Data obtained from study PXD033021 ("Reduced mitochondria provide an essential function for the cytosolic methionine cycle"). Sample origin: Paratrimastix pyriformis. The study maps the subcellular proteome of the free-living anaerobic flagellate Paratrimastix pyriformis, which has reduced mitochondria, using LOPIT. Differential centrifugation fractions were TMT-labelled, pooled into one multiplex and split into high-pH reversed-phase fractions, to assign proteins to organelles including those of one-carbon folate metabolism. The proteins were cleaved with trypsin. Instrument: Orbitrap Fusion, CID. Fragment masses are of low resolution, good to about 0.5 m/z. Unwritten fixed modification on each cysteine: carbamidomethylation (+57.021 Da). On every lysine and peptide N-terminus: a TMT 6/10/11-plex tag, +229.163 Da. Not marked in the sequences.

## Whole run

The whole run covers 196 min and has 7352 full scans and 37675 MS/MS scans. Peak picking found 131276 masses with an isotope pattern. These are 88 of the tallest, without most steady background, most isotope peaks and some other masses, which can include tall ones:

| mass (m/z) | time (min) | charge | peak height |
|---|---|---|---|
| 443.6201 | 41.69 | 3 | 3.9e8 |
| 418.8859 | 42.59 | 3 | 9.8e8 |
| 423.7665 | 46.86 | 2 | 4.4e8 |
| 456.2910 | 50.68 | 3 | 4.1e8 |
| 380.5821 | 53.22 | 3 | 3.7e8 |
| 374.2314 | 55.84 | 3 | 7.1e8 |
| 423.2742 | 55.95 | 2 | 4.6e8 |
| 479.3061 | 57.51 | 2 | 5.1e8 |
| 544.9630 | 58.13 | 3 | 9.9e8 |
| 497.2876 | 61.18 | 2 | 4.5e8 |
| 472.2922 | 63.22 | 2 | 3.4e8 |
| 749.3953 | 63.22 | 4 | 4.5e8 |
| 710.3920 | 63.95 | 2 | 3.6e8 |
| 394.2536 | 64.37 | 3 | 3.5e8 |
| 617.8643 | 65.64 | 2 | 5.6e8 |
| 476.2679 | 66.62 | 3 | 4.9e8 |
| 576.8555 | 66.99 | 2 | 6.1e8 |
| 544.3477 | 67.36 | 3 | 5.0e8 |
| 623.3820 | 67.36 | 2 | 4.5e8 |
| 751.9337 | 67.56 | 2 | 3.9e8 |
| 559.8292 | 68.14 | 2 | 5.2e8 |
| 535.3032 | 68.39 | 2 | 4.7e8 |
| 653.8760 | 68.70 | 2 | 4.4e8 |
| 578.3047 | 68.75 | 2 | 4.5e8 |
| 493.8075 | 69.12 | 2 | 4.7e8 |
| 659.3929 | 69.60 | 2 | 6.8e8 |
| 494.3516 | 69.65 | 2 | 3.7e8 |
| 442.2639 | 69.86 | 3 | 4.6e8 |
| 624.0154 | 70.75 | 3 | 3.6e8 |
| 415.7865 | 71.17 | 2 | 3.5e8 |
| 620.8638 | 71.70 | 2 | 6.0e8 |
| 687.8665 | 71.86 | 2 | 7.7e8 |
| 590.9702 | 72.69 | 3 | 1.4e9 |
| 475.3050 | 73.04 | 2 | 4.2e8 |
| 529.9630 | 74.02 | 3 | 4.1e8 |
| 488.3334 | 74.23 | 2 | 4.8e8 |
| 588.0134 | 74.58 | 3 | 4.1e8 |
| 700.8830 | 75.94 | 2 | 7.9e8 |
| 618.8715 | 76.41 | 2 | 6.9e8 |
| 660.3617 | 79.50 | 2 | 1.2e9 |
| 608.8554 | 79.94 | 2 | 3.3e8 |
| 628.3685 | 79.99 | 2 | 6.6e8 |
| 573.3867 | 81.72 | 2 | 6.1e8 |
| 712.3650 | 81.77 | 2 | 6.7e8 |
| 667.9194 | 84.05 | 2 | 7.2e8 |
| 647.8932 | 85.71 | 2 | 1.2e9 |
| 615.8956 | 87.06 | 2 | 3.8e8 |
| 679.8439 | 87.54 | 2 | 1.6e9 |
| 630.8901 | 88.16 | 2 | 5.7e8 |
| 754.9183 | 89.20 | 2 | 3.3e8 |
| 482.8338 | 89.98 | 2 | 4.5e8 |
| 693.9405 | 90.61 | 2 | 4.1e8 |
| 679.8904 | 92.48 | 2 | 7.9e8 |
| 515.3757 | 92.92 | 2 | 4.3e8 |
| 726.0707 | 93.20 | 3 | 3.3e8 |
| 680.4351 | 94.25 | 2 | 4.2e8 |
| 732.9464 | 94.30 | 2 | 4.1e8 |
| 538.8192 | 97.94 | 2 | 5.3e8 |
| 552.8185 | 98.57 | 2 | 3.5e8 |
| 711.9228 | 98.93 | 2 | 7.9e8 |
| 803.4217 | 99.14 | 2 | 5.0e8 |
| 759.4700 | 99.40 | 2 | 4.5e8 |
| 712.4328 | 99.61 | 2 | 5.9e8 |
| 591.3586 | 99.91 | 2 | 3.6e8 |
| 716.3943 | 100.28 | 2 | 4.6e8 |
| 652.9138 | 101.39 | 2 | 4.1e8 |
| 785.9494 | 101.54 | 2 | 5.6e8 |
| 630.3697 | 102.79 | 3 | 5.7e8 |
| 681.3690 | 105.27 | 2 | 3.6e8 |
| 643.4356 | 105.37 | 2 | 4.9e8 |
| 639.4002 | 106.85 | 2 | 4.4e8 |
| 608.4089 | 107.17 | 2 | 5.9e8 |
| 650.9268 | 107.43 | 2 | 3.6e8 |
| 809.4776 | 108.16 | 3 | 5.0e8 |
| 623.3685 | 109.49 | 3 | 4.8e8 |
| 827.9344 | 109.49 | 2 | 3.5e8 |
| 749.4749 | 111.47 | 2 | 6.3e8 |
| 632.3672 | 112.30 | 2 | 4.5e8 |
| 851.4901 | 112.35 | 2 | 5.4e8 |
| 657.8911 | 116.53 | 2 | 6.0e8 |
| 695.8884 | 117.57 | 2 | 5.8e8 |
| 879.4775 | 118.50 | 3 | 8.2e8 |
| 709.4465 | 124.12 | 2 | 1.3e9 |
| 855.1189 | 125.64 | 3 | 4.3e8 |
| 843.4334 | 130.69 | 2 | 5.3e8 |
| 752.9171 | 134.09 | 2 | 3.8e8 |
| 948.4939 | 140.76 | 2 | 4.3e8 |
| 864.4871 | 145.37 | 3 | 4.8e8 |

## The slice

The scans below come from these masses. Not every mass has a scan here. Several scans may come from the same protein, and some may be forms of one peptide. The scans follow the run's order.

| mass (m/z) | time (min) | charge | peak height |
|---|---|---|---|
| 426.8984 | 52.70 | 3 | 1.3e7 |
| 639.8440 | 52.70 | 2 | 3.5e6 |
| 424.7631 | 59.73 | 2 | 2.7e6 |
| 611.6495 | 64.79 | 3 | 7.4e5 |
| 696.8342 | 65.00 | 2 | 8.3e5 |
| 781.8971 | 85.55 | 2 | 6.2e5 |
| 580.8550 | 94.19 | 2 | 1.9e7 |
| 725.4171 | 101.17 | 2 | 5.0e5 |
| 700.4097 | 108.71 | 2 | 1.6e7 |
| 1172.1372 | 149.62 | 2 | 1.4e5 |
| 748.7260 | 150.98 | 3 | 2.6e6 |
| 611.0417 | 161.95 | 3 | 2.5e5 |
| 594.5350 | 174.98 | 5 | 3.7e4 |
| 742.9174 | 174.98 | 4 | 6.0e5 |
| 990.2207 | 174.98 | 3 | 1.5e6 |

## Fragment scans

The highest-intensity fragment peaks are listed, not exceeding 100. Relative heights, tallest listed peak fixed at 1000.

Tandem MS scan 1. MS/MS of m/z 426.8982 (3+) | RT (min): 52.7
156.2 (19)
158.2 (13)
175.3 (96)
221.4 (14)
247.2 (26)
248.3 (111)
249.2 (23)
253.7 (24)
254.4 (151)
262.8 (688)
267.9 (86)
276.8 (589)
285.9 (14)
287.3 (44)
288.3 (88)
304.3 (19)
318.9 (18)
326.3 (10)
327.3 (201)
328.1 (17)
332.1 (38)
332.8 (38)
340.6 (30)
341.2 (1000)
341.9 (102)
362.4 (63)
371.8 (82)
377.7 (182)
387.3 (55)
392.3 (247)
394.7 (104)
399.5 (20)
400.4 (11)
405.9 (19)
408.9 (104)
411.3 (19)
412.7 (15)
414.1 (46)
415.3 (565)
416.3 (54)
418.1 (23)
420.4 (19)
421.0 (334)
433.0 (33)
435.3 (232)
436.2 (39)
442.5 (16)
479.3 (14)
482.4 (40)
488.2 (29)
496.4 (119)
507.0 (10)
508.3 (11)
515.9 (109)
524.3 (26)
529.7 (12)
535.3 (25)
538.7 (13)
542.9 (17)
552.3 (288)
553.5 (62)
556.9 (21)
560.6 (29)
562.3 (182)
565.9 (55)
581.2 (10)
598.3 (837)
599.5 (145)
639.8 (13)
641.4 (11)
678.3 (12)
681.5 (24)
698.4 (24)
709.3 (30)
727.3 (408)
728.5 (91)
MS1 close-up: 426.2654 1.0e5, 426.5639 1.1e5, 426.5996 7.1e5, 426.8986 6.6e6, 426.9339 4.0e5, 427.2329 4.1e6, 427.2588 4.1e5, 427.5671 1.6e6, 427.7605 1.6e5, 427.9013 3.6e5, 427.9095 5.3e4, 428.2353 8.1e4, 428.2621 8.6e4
Rank 1: GQHEYFLR (confidence 0.99)
Assignments:
- y(1), 175.3
- y(2), 288.3
- y(3), 435.3
- y(4), 598.3
- y(5), 727.3
- y(6) 2+, 433.0
- b(1), 287.3
- b(2), 415.3
- b(3), 552.3
- b(3) 2+, 276.8
- b(4), 681.5
- b(4) 2+, 341.2
- b(6) 2+, 496.4
- b(3)-NH3, 535.3
- a(2), 387.3
- a(3), 524.3
- precursor-H2O 3+, 421.0
- b(2) M+1, 416.3
- y(3) M+1, 436.2
- b(3) M+1, 553.5
- y(4) M+1, 599.5
- y(5) M+1, 728.5

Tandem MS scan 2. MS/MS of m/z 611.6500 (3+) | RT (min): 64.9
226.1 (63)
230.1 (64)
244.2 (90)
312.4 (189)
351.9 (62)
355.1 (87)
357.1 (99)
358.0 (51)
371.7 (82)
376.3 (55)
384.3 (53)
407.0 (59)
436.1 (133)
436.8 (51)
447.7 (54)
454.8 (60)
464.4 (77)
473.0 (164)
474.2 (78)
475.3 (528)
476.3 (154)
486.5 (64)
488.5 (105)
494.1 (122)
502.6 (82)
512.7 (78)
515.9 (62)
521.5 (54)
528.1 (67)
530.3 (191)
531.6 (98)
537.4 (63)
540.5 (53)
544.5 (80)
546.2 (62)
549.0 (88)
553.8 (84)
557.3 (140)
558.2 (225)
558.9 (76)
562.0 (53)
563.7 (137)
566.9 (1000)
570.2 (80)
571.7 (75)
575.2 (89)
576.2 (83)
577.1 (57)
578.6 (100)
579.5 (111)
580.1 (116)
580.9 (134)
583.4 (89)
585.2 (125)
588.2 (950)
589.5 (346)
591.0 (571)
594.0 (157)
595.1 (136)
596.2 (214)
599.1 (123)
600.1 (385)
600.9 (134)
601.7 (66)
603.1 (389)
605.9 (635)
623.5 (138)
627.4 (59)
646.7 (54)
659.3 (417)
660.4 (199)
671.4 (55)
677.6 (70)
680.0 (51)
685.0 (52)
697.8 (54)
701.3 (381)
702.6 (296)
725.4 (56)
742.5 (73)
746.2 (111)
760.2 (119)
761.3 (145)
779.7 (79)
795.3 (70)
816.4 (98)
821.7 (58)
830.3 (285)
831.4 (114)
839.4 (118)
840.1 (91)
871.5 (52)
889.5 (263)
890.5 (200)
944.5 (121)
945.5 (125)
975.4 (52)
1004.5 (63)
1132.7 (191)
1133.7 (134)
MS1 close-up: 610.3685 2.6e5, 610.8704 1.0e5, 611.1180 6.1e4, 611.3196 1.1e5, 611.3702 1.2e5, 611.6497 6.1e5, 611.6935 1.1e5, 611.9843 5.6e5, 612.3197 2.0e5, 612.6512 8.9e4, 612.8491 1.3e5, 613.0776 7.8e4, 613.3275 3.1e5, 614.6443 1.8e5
Rank 1: ATQETENEILYHR (confidence 0.99)
Assignments:
- y(3), 475.3
- y(4), 588.2
- y(5), 701.3
- y(7), 944.5
- y(7) 2+, 473.0
- y(8) 2+, 537.4
- b(3), 530.3
- b(4), 659.3
- b(5), 760.2
- b(6), 889.5
- b(7) 2+, 502.6
- b(8), 1132.7
- b(8) 2+, 566.9
- b(9) 2+, 623.5
- b(10) 2+, 680.0
- b(11) 2+, 761.3
- b(2)-H2O, 384.3
- y(6) or b(12) 2+, 830.3
- precursor-H2O 3+, 605.9
- y(3) M+1, 476.3
- b(4) M+1, 660.4
- b(8) M+1, 1133.7

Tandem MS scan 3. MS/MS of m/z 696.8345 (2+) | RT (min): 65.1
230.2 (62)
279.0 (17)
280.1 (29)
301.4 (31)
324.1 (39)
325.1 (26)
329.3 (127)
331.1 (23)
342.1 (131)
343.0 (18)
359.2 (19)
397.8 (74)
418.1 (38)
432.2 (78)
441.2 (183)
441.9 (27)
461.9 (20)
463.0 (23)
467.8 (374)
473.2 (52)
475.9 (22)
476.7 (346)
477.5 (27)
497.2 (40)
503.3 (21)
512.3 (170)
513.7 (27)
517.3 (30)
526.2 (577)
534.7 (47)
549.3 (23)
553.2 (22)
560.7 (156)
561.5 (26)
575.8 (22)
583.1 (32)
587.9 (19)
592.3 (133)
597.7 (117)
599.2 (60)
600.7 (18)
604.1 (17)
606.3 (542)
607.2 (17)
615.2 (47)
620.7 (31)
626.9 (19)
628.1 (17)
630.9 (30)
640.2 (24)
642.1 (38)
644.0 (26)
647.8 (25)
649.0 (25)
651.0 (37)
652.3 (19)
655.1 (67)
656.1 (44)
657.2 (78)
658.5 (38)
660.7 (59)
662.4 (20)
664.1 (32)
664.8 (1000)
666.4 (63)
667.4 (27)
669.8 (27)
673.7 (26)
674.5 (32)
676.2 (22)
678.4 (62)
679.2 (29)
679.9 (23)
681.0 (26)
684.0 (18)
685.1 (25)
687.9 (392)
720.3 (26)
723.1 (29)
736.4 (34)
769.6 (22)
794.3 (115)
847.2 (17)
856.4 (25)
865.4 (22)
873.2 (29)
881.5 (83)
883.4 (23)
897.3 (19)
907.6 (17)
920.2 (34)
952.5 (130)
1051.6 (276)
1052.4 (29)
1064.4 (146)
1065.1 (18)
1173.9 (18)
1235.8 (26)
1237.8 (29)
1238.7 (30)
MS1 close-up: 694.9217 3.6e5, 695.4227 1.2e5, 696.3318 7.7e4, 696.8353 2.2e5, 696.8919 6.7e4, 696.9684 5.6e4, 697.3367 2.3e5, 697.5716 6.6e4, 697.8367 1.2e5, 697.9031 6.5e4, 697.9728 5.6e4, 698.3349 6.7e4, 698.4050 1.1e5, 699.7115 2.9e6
Rank 1: VPACHSAVCY (confidence 0.99)
Assignments:
- y(2), 342.1
- y(3), 441.2
- y(4), 512.3
- y(5), 599.2
- y(6), 736.4
- y(9), 1064.4
- b(1), 329.3
- b(5), 794.3
- b(6), 881.5
- b(7), 952.5
- b(7) 2+, 476.7
- b(8), 1051.6
- b(8) 2+, 526.2
- b(9) 2+, 606.3
- b(7)-H2O 2+, 467.8
- a(1), 301.4
- precursor-H2O 2+, 687.9

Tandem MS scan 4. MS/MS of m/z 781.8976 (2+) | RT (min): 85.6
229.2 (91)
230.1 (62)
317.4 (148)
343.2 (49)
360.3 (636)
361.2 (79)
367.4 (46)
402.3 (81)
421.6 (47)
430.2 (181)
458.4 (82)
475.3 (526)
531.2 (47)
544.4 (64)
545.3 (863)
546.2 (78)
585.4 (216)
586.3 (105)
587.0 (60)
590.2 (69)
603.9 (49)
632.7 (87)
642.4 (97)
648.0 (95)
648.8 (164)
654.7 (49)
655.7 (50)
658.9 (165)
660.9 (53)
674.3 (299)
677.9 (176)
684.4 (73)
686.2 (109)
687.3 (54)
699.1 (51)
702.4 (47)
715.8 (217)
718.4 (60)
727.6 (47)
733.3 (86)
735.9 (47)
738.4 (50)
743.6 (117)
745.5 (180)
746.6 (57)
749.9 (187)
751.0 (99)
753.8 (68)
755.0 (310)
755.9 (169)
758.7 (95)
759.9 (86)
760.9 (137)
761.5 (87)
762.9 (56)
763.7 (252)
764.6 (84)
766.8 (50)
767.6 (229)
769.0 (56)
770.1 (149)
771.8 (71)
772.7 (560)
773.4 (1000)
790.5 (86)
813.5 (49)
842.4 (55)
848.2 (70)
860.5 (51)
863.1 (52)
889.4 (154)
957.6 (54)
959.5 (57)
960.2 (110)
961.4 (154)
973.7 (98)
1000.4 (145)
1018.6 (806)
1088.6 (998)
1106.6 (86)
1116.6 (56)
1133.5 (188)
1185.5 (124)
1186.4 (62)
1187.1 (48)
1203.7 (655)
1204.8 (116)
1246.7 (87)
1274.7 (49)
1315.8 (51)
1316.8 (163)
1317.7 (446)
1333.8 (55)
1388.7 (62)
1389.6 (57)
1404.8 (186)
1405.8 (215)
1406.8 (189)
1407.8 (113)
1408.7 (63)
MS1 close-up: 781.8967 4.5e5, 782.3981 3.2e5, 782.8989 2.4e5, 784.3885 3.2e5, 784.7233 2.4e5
Rank 1: SLDEVSLDDANR (confidence 0.99)
Assignments:
- y(3), 360.3
- y(4), 475.3
- y(5), 590.2
- y(7), 790.5
- y(8), 889.4
- y(9), 1018.6
- y(10), 1133.5
- y(11), 1246.7
- b(1), 317.4
- b(2), 430.2
- b(3), 545.3
- b(4), 674.3
- b(6), 860.5
- b(7), 973.7
- b(8), 1088.6
- b(9), 1203.7
- b(10), 1274.7
- b(11), 1388.7
- y(9)-H2O, 1000.4
- y(10)-NH3, 1116.6
- b(6)-H2O, 842.4
- b(9)-H2O, 1185.5
- a(2), 402.3
- a(5), 745.5
- precursor-H2O 2+, 772.7
- y(3) M+1, 361.2
- b(3) M+1, 546.2
- b(9)-H2O M+1, 1186.4
- b(9) M+1, 1204.8
- b(11) M+1, 1389.6

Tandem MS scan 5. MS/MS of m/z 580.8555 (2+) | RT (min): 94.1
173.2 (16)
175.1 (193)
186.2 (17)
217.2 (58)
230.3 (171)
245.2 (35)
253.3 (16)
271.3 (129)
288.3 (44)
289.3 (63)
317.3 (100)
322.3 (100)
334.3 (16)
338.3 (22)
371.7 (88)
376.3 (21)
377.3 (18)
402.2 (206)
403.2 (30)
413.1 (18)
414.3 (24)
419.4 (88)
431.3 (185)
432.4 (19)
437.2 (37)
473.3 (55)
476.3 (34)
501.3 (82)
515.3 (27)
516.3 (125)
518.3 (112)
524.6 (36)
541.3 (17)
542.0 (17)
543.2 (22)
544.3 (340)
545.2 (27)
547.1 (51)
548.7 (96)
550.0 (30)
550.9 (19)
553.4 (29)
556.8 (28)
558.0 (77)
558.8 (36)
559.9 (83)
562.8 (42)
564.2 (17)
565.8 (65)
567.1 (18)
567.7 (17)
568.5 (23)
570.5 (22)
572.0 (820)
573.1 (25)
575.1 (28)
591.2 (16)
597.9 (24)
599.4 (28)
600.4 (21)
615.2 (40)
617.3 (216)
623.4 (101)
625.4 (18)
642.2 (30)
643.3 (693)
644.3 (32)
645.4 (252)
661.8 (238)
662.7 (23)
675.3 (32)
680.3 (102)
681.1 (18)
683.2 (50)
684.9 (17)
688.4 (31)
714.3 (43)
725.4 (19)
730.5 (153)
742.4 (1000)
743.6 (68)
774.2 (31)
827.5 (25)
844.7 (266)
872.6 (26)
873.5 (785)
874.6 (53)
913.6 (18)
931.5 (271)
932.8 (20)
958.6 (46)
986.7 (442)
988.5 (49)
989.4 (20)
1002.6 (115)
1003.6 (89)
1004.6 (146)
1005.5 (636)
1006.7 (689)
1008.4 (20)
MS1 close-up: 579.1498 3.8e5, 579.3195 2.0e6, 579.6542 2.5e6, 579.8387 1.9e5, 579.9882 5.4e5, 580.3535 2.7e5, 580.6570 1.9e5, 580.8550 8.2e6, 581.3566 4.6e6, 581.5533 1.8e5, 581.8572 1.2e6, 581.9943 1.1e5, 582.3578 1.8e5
Rank 1: SNIVVMLR (confidence 0.99)
Assignments:
- y(1), 175.1
- y(2), 288.3
- y(3), 419.4
- y(4), 518.3
- y(5), 617.3
- y(6), 730.5
- b(1), 317.3
- b(2), 431.3
- b(3), 544.3
- b(4), 643.3
- b(5), 742.4
- b(6), 873.5
- b(7), 986.7
- y(3)-NH3, 402.2
- y(4)-NH3, 501.3
- y(7)-NH3, 827.5
- a(3), 516.3
- a(7), 958.6
- precursor-H2O 2+, 572.0
- b(2) M+1, 432.4
- b(3) M+1, 545.2
- b(4) M+1, 644.3
- b(5) M+1, 743.6
- b(6) M+1, 874.6

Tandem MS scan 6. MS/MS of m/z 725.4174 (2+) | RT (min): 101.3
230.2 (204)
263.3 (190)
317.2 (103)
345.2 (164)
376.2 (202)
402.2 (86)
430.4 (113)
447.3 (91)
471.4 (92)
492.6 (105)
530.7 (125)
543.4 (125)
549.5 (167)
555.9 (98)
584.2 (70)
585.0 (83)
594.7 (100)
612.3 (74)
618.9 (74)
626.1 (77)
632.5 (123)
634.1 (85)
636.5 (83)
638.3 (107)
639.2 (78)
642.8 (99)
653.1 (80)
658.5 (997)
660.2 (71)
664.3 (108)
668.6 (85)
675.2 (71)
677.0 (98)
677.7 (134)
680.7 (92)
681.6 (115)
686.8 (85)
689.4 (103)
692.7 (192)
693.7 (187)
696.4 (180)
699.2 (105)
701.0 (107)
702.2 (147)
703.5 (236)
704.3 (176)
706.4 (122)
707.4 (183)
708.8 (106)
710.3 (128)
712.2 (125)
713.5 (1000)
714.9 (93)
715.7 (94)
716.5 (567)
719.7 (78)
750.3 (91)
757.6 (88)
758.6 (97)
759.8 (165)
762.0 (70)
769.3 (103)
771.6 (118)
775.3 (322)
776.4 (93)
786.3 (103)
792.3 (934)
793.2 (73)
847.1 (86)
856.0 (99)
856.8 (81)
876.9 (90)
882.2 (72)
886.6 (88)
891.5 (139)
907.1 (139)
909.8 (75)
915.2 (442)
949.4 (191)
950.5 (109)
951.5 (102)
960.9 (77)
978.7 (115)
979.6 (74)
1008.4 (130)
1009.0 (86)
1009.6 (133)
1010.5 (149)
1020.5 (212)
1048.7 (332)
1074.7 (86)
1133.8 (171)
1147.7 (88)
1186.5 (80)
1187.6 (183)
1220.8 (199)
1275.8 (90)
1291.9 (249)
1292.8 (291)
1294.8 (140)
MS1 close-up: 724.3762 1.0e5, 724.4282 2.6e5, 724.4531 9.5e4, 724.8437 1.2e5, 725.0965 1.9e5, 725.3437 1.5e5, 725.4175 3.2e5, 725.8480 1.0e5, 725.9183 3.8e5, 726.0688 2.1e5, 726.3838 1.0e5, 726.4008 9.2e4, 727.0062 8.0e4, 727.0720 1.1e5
Rank 1: SILDQYVVQR (confidence 0.99)
Assignments:
- y(5), 664.3
- y(6), 792.3
- y(8), 1020.5
- y(9), 1133.8
- b(1), 317.2
- b(2), 430.4
- b(3), 543.4
- b(4), 658.5
- b(5), 786.3
- b(6), 949.4
- b(7), 1048.7
- b(8), 1147.7
- b(9), 1275.8
- y(3) or a(2), 402.2
- precursor-H2O 2+, 716.5
- y(6) M+1, 793.2
- b(6) M+1, 950.5

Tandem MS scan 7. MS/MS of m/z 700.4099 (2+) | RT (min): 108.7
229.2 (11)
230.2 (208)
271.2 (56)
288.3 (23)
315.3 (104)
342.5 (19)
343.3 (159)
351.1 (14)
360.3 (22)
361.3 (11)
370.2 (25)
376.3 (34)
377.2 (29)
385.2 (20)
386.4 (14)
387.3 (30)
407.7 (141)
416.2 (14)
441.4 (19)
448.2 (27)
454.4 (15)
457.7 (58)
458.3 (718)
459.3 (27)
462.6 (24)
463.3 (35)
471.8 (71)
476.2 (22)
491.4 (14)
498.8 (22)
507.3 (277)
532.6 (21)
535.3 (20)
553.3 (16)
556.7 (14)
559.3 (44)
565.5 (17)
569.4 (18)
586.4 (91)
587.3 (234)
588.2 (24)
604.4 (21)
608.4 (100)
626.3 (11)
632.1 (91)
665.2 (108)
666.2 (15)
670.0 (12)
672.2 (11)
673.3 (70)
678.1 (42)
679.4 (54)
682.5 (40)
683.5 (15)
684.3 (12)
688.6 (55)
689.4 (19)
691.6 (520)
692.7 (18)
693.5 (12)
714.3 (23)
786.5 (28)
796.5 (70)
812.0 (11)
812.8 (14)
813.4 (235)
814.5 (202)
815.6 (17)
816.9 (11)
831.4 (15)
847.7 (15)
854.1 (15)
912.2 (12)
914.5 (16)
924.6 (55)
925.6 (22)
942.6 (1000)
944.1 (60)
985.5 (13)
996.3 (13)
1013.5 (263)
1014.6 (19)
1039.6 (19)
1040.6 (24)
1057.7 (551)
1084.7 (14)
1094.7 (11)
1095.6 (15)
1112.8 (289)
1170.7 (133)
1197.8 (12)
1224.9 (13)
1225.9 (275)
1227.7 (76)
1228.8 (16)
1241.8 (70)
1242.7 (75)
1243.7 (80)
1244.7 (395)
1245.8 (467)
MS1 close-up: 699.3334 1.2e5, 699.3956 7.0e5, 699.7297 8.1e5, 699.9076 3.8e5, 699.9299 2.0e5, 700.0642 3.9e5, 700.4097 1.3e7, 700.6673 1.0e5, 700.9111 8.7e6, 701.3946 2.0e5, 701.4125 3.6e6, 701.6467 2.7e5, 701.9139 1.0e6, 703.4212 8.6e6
Rank 1: IDENLQAVLR (confidence 0.99)
Assignments:
- y(2), 288.3
- y(3), 387.3
- y(5), 586.4
- y(7), 813.4
- y(7) 2+, 407.7
- y(8), 942.6
- y(9), 1057.7
- b(1), 343.3
- b(3), 587.3
- b(7), 1013.5
- b(8), 1112.8
- b(9), 1225.9
- y(2)-NH3, 271.2
- y(3)-NH3, 370.2
- y(6)-NH3, 682.5
- y(9)-NH3, 1040.6
- a(1), 315.3
- a(3), 559.3
- a(4), 673.3
- a(5), 786.5
- y(4) or b(2), 458.3
- precursor-H2O 2+, 691.6
- b(3) M+1, 588.2
- y(6)-NH3 M+1, 683.5
- b(7) M+1, 1014.6

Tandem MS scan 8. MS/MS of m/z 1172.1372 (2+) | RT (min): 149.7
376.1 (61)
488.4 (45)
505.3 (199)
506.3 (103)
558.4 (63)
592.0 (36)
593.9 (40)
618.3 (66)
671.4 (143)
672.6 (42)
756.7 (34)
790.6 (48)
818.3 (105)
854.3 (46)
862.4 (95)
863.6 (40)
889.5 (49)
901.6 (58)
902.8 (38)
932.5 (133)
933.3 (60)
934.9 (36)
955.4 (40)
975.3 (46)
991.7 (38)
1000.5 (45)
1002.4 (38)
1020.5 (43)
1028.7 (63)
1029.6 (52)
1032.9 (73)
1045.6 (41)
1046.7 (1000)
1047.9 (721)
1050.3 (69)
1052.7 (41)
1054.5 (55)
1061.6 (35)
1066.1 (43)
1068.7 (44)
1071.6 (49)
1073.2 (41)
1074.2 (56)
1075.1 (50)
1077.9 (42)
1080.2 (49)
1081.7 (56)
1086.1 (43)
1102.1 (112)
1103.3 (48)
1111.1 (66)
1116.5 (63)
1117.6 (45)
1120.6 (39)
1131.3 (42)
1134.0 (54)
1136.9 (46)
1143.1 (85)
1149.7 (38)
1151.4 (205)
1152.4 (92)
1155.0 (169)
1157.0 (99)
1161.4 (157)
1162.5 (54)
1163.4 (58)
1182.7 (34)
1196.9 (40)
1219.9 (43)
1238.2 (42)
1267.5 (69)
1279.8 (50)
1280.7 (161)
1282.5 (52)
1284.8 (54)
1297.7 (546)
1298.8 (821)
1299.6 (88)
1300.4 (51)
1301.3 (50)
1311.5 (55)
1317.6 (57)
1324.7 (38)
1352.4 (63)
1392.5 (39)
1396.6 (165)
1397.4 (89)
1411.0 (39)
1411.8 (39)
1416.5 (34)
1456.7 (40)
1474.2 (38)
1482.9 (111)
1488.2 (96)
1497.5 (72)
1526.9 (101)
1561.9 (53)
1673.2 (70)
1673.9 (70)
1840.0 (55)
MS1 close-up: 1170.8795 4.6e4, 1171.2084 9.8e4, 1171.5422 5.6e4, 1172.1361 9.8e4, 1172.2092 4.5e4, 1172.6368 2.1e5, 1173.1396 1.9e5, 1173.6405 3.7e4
Rank 1: LSQLFNSYDPSPFLEK (confidence 0.80); else ISQLFNSYDPSPFLEK (confidence 0.20)
I/L variants: identical fragment masses.
Assignments under the best match:
- y(1), 376.1
- y(2), 505.3
- y(3), 618.3
- y(5), 862.4
- y(7), 1046.7
- y(8), 1161.4
- y(9), 1324.7
- y(10), 1411.8
- b(3), 558.4
- b(4), 671.4
- b(5), 818.3
- b(6), 932.5
- b(8), 1182.7
- b(9), 1297.7
- y(7)-H2O, 1028.7
- b(9)-NH3, 1280.7
- a(5), 790.6
- a(7), 991.7
- b(4) M+1, 672.6
- y(5) M+1, 863.6
- y(7) M+1, 1047.9
- y(8) M+1, 1162.5

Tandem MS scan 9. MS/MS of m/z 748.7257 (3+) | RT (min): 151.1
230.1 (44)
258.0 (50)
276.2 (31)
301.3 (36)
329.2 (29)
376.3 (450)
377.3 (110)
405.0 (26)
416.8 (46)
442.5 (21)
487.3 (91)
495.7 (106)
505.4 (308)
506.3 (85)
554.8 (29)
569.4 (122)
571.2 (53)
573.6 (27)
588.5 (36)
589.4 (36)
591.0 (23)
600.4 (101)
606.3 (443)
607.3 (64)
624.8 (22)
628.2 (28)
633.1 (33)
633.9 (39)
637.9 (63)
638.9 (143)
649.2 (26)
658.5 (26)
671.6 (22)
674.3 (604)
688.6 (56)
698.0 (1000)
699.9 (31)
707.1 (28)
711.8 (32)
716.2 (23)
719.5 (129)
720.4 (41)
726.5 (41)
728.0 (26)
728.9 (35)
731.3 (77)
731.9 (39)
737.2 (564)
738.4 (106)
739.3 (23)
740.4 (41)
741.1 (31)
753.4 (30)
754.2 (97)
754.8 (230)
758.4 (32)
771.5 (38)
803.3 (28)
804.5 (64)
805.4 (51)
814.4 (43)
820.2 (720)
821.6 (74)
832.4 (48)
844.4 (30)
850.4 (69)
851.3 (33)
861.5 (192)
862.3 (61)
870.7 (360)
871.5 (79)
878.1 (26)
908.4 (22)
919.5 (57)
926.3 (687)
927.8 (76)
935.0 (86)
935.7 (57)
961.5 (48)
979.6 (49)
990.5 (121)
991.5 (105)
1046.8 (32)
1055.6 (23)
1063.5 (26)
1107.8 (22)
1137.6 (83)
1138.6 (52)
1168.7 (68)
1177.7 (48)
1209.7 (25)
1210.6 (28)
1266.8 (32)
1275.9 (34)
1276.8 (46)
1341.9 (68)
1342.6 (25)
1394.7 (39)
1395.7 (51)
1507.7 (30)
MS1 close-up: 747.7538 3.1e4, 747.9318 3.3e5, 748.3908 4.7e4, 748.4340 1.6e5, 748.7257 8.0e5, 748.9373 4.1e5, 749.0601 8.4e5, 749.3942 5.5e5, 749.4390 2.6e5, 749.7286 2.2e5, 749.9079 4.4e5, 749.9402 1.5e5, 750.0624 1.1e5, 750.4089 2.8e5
Rank 1: GEAIGFDAFQEIMTEK (confidence 0.99)
Assignments:
- y(1), 376.3
- y(2), 505.4
- y(3), 606.3
- y(4), 737.2
- y(5), 850.4
- b(4), 600.4
- b(6), 804.5
- b(7), 919.5
- b(8), 990.5
- b(8) 2+, 495.7
- b(9), 1137.6
- b(9) 2+, 569.4
- b(11), 1394.7
- b(11) 2+, 698.0
- b(12), 1507.7
- b(12) 2+, 754.8
- b(13) 2+, 820.2
- b(14) 2+, 870.7
- b(15) 2+, 935.0
- y(4)-H2O, 719.5
- y(6)-H2O, 961.5
- b(14)-H2O 2+, 861.5
- b(3) or y(2)-H2O, 487.3
- y(1) M+1, 377.3
- y(2) M+1, 506.3
- y(3) M+1, 607.3
- y(4) M+1, 738.4
- y(5) M+1, 851.3
- b(9) M+1, 1138.6

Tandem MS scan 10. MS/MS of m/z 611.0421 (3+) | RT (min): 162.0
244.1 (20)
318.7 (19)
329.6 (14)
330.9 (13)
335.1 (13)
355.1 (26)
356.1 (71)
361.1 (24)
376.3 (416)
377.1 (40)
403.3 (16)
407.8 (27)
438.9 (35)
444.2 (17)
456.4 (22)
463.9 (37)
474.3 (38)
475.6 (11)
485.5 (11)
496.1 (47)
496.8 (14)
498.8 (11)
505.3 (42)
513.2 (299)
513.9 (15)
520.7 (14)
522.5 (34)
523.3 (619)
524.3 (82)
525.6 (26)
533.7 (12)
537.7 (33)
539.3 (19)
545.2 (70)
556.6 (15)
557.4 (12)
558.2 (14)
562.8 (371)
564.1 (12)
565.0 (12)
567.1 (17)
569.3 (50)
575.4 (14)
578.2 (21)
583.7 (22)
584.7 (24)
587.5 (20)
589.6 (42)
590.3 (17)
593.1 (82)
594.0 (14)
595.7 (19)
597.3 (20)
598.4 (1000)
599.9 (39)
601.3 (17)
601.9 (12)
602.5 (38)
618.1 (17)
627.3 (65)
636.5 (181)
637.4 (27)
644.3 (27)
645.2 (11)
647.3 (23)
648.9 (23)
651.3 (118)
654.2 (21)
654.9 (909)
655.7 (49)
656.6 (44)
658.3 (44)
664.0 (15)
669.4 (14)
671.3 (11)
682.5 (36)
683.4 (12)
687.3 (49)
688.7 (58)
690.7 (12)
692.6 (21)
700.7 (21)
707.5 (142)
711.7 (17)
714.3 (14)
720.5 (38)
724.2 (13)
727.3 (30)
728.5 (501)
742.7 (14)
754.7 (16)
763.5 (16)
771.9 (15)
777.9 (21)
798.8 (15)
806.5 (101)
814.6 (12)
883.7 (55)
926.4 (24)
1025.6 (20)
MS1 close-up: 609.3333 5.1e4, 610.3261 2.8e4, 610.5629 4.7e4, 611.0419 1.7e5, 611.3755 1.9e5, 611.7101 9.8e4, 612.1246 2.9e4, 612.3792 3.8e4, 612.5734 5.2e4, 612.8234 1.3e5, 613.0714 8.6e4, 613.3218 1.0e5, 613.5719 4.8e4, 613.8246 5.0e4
Rank 1: APSVVDQVVALFK (confidence 0.99)
Assignments:
- y(1), 376.3
- y(2), 523.3
- y(3), 636.5
- y(4), 707.5
- y(5), 806.5
- b(7), 926.4
- b(7) 2+, 463.9
- b(8) 2+, 513.2
- b(9) 2+, 562.8
- b(10) 2+, 598.4
- b(11) 2+, 654.9
- b(12) 2+, 728.5
- y(1) M+1, 377.1
- y(2) M+1, 524.3
- y(3) M+1, 637.4

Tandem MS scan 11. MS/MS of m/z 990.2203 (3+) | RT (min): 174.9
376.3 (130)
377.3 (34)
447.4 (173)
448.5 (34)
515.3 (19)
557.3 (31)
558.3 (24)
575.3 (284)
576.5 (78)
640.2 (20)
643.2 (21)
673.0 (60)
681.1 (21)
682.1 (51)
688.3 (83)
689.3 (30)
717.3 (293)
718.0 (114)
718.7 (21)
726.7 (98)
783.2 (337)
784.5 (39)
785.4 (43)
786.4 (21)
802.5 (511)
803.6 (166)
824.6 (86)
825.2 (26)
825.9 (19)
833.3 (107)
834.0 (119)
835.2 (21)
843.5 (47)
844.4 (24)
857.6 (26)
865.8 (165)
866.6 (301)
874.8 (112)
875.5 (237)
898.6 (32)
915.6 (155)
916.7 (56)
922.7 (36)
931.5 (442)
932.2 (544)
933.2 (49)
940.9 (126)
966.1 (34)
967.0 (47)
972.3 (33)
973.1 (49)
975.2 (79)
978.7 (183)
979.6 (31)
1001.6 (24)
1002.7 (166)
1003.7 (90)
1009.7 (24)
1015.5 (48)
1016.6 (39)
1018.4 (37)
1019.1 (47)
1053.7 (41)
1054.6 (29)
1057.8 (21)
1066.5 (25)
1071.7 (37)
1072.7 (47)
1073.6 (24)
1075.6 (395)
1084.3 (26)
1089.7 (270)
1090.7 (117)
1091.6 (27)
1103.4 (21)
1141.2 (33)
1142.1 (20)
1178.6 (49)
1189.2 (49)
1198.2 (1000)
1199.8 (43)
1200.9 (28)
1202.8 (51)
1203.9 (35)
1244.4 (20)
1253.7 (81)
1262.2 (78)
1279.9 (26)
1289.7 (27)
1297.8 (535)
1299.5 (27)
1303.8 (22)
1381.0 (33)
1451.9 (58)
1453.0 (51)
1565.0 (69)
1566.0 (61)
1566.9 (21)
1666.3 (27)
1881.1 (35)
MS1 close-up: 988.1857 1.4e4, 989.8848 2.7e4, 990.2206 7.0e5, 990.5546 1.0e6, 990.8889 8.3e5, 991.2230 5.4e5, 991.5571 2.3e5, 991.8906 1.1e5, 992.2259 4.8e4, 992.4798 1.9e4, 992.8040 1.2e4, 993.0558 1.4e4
Rank 1: VQCLLGDYTTALTTLSSINIQAK (confidence 0.99)
Assignments:
- y(1), 376.3
- y(2), 447.4
- y(3), 575.3
- y(4), 688.3
- y(5), 802.5
- y(6), 915.6
- y(7), 1002.7
- y(8), 1089.7
- y(9), 1202.8
- y(10), 1303.8
- b(5), 843.5
- b(7), 1015.5
- b(8), 1178.6
- b(11), 1451.9
- b(11) 2+, 726.7
- b(12), 1565.0
- b(12) 2+, 783.2
- b(13) 2+, 833.3
- b(15) 2+, 940.9
- b(19) 2+, 1141.2
- y(3)-H2O, 557.3
- y(5)-H2O, 784.5
- y(8)-H2O, 1071.7
- y(8)-NH3, 1072.7
- b(11)-H2O 2+, 717.3
- b(13)-H2O 2+, 824.6
- b(15)-H2O 2+, 931.5
- b(18)-H2O 2+, 1075.6
- y(1) M+1, 377.3
- y(2) M+1, 448.5
- y(3) M+1, 576.5
- y(4) M+1, 689.3
- y(5) M+1, 803.6
- b(5) M+1, 844.4
- y(6) M+1, 916.7
- y(7) M+1, 1003.7
- b(7) M+1, 1016.6
- y(8)-NH3 M+1, 1073.6
- y(8) M+1, 1090.7
- y(9) M+1, 1203.9
- b(11) M+1, 1453.0
- b(12) M+1, 1566.0

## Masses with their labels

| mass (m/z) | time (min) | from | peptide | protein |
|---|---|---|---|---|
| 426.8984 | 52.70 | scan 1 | GQHEYFLR | Eukaryotic translation initiation factor 3 subunit L (A0ABQ8UFM6) |
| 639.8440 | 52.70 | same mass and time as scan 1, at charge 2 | GQHEYFLR | Eukaryotic translation initiation factor 3 subunit L (A0ABQ8UFM6) |
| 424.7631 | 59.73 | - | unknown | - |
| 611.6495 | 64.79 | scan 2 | ATQETENEILYHR | Uncharacterized protein (A0ABQ8UDE7) |
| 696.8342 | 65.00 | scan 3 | VPACHSAVCY | Eukaryotic translation initiation factor 3 subunit L (A0ABQ8UFM6) |
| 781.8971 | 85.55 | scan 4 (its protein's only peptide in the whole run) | SLDEVSLDDANR | Ecotropic viral integration site 5 protein (A0ABQ8UN76) (rests on one peptide) |
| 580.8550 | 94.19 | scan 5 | SNIVVMLR | Eukaryotic translation initiation factor 3 subunit L (A0ABQ8UFM6) |
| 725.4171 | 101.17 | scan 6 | SILDQYVVQR | SH3 domain-containing protein (A0ABQ8U6Z3) |
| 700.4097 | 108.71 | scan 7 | IDENLQAVLR | Eukaryotic translation initiation factor 3 subunit L (A0ABQ8UFM6) |
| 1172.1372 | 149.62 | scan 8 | LSQLFNSYDPSPFLEK (I or L uncertain) | SH3 domain-containing protein (A0ABQ8U6Z3) |
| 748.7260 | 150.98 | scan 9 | GEAIGFDAFQEIMTEK | Cell division control protein 31 (A0ABQ8U476) |
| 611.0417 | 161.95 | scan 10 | APSVVDQVVALFK | Uncharacterized protein (A0ABQ8UDE7) |
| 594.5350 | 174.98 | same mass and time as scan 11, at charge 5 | VQCLLGDYTTALTTLSSINIQAK | Eukaryotic translation initiation factor 3 subunit L (A0ABQ8UFM6) |
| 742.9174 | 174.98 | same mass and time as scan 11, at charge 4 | VQCLLGDYTTALTTLSSINIQAK | Eukaryotic translation initiation factor 3 subunit L (A0ABQ8UFM6) |
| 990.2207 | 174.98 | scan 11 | VQCLLGDYTTALTTLSSINIQAK | Eukaryotic translation initiation factor 3 subunit L (A0ABQ8UFM6) |

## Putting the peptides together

- Scans 1, 3, 5, 7 and 11: 5 peptides of Eukaryotic translation initiation factor 3 subunit L (PAPYR_6321, A0ABQ8UFM6). These scans cover residues 187-194, 229-251, 257-266, 326-335 and 484-491 of its 535 residues.
- Scans 2 and 10: 2 peptides of Uncharacterized protein (PAPYR_9712, A0ABQ8UDE7). These scans cover residues 406-418 and 580-592 of its 1283 residues.
- Scans 6 and 8: 2 peptides of SH3 domain-containing protein (PAPYR_10013, A0ABQ8U6Z3). These scans cover residues 82-97 and 184-193 of its 864 residues.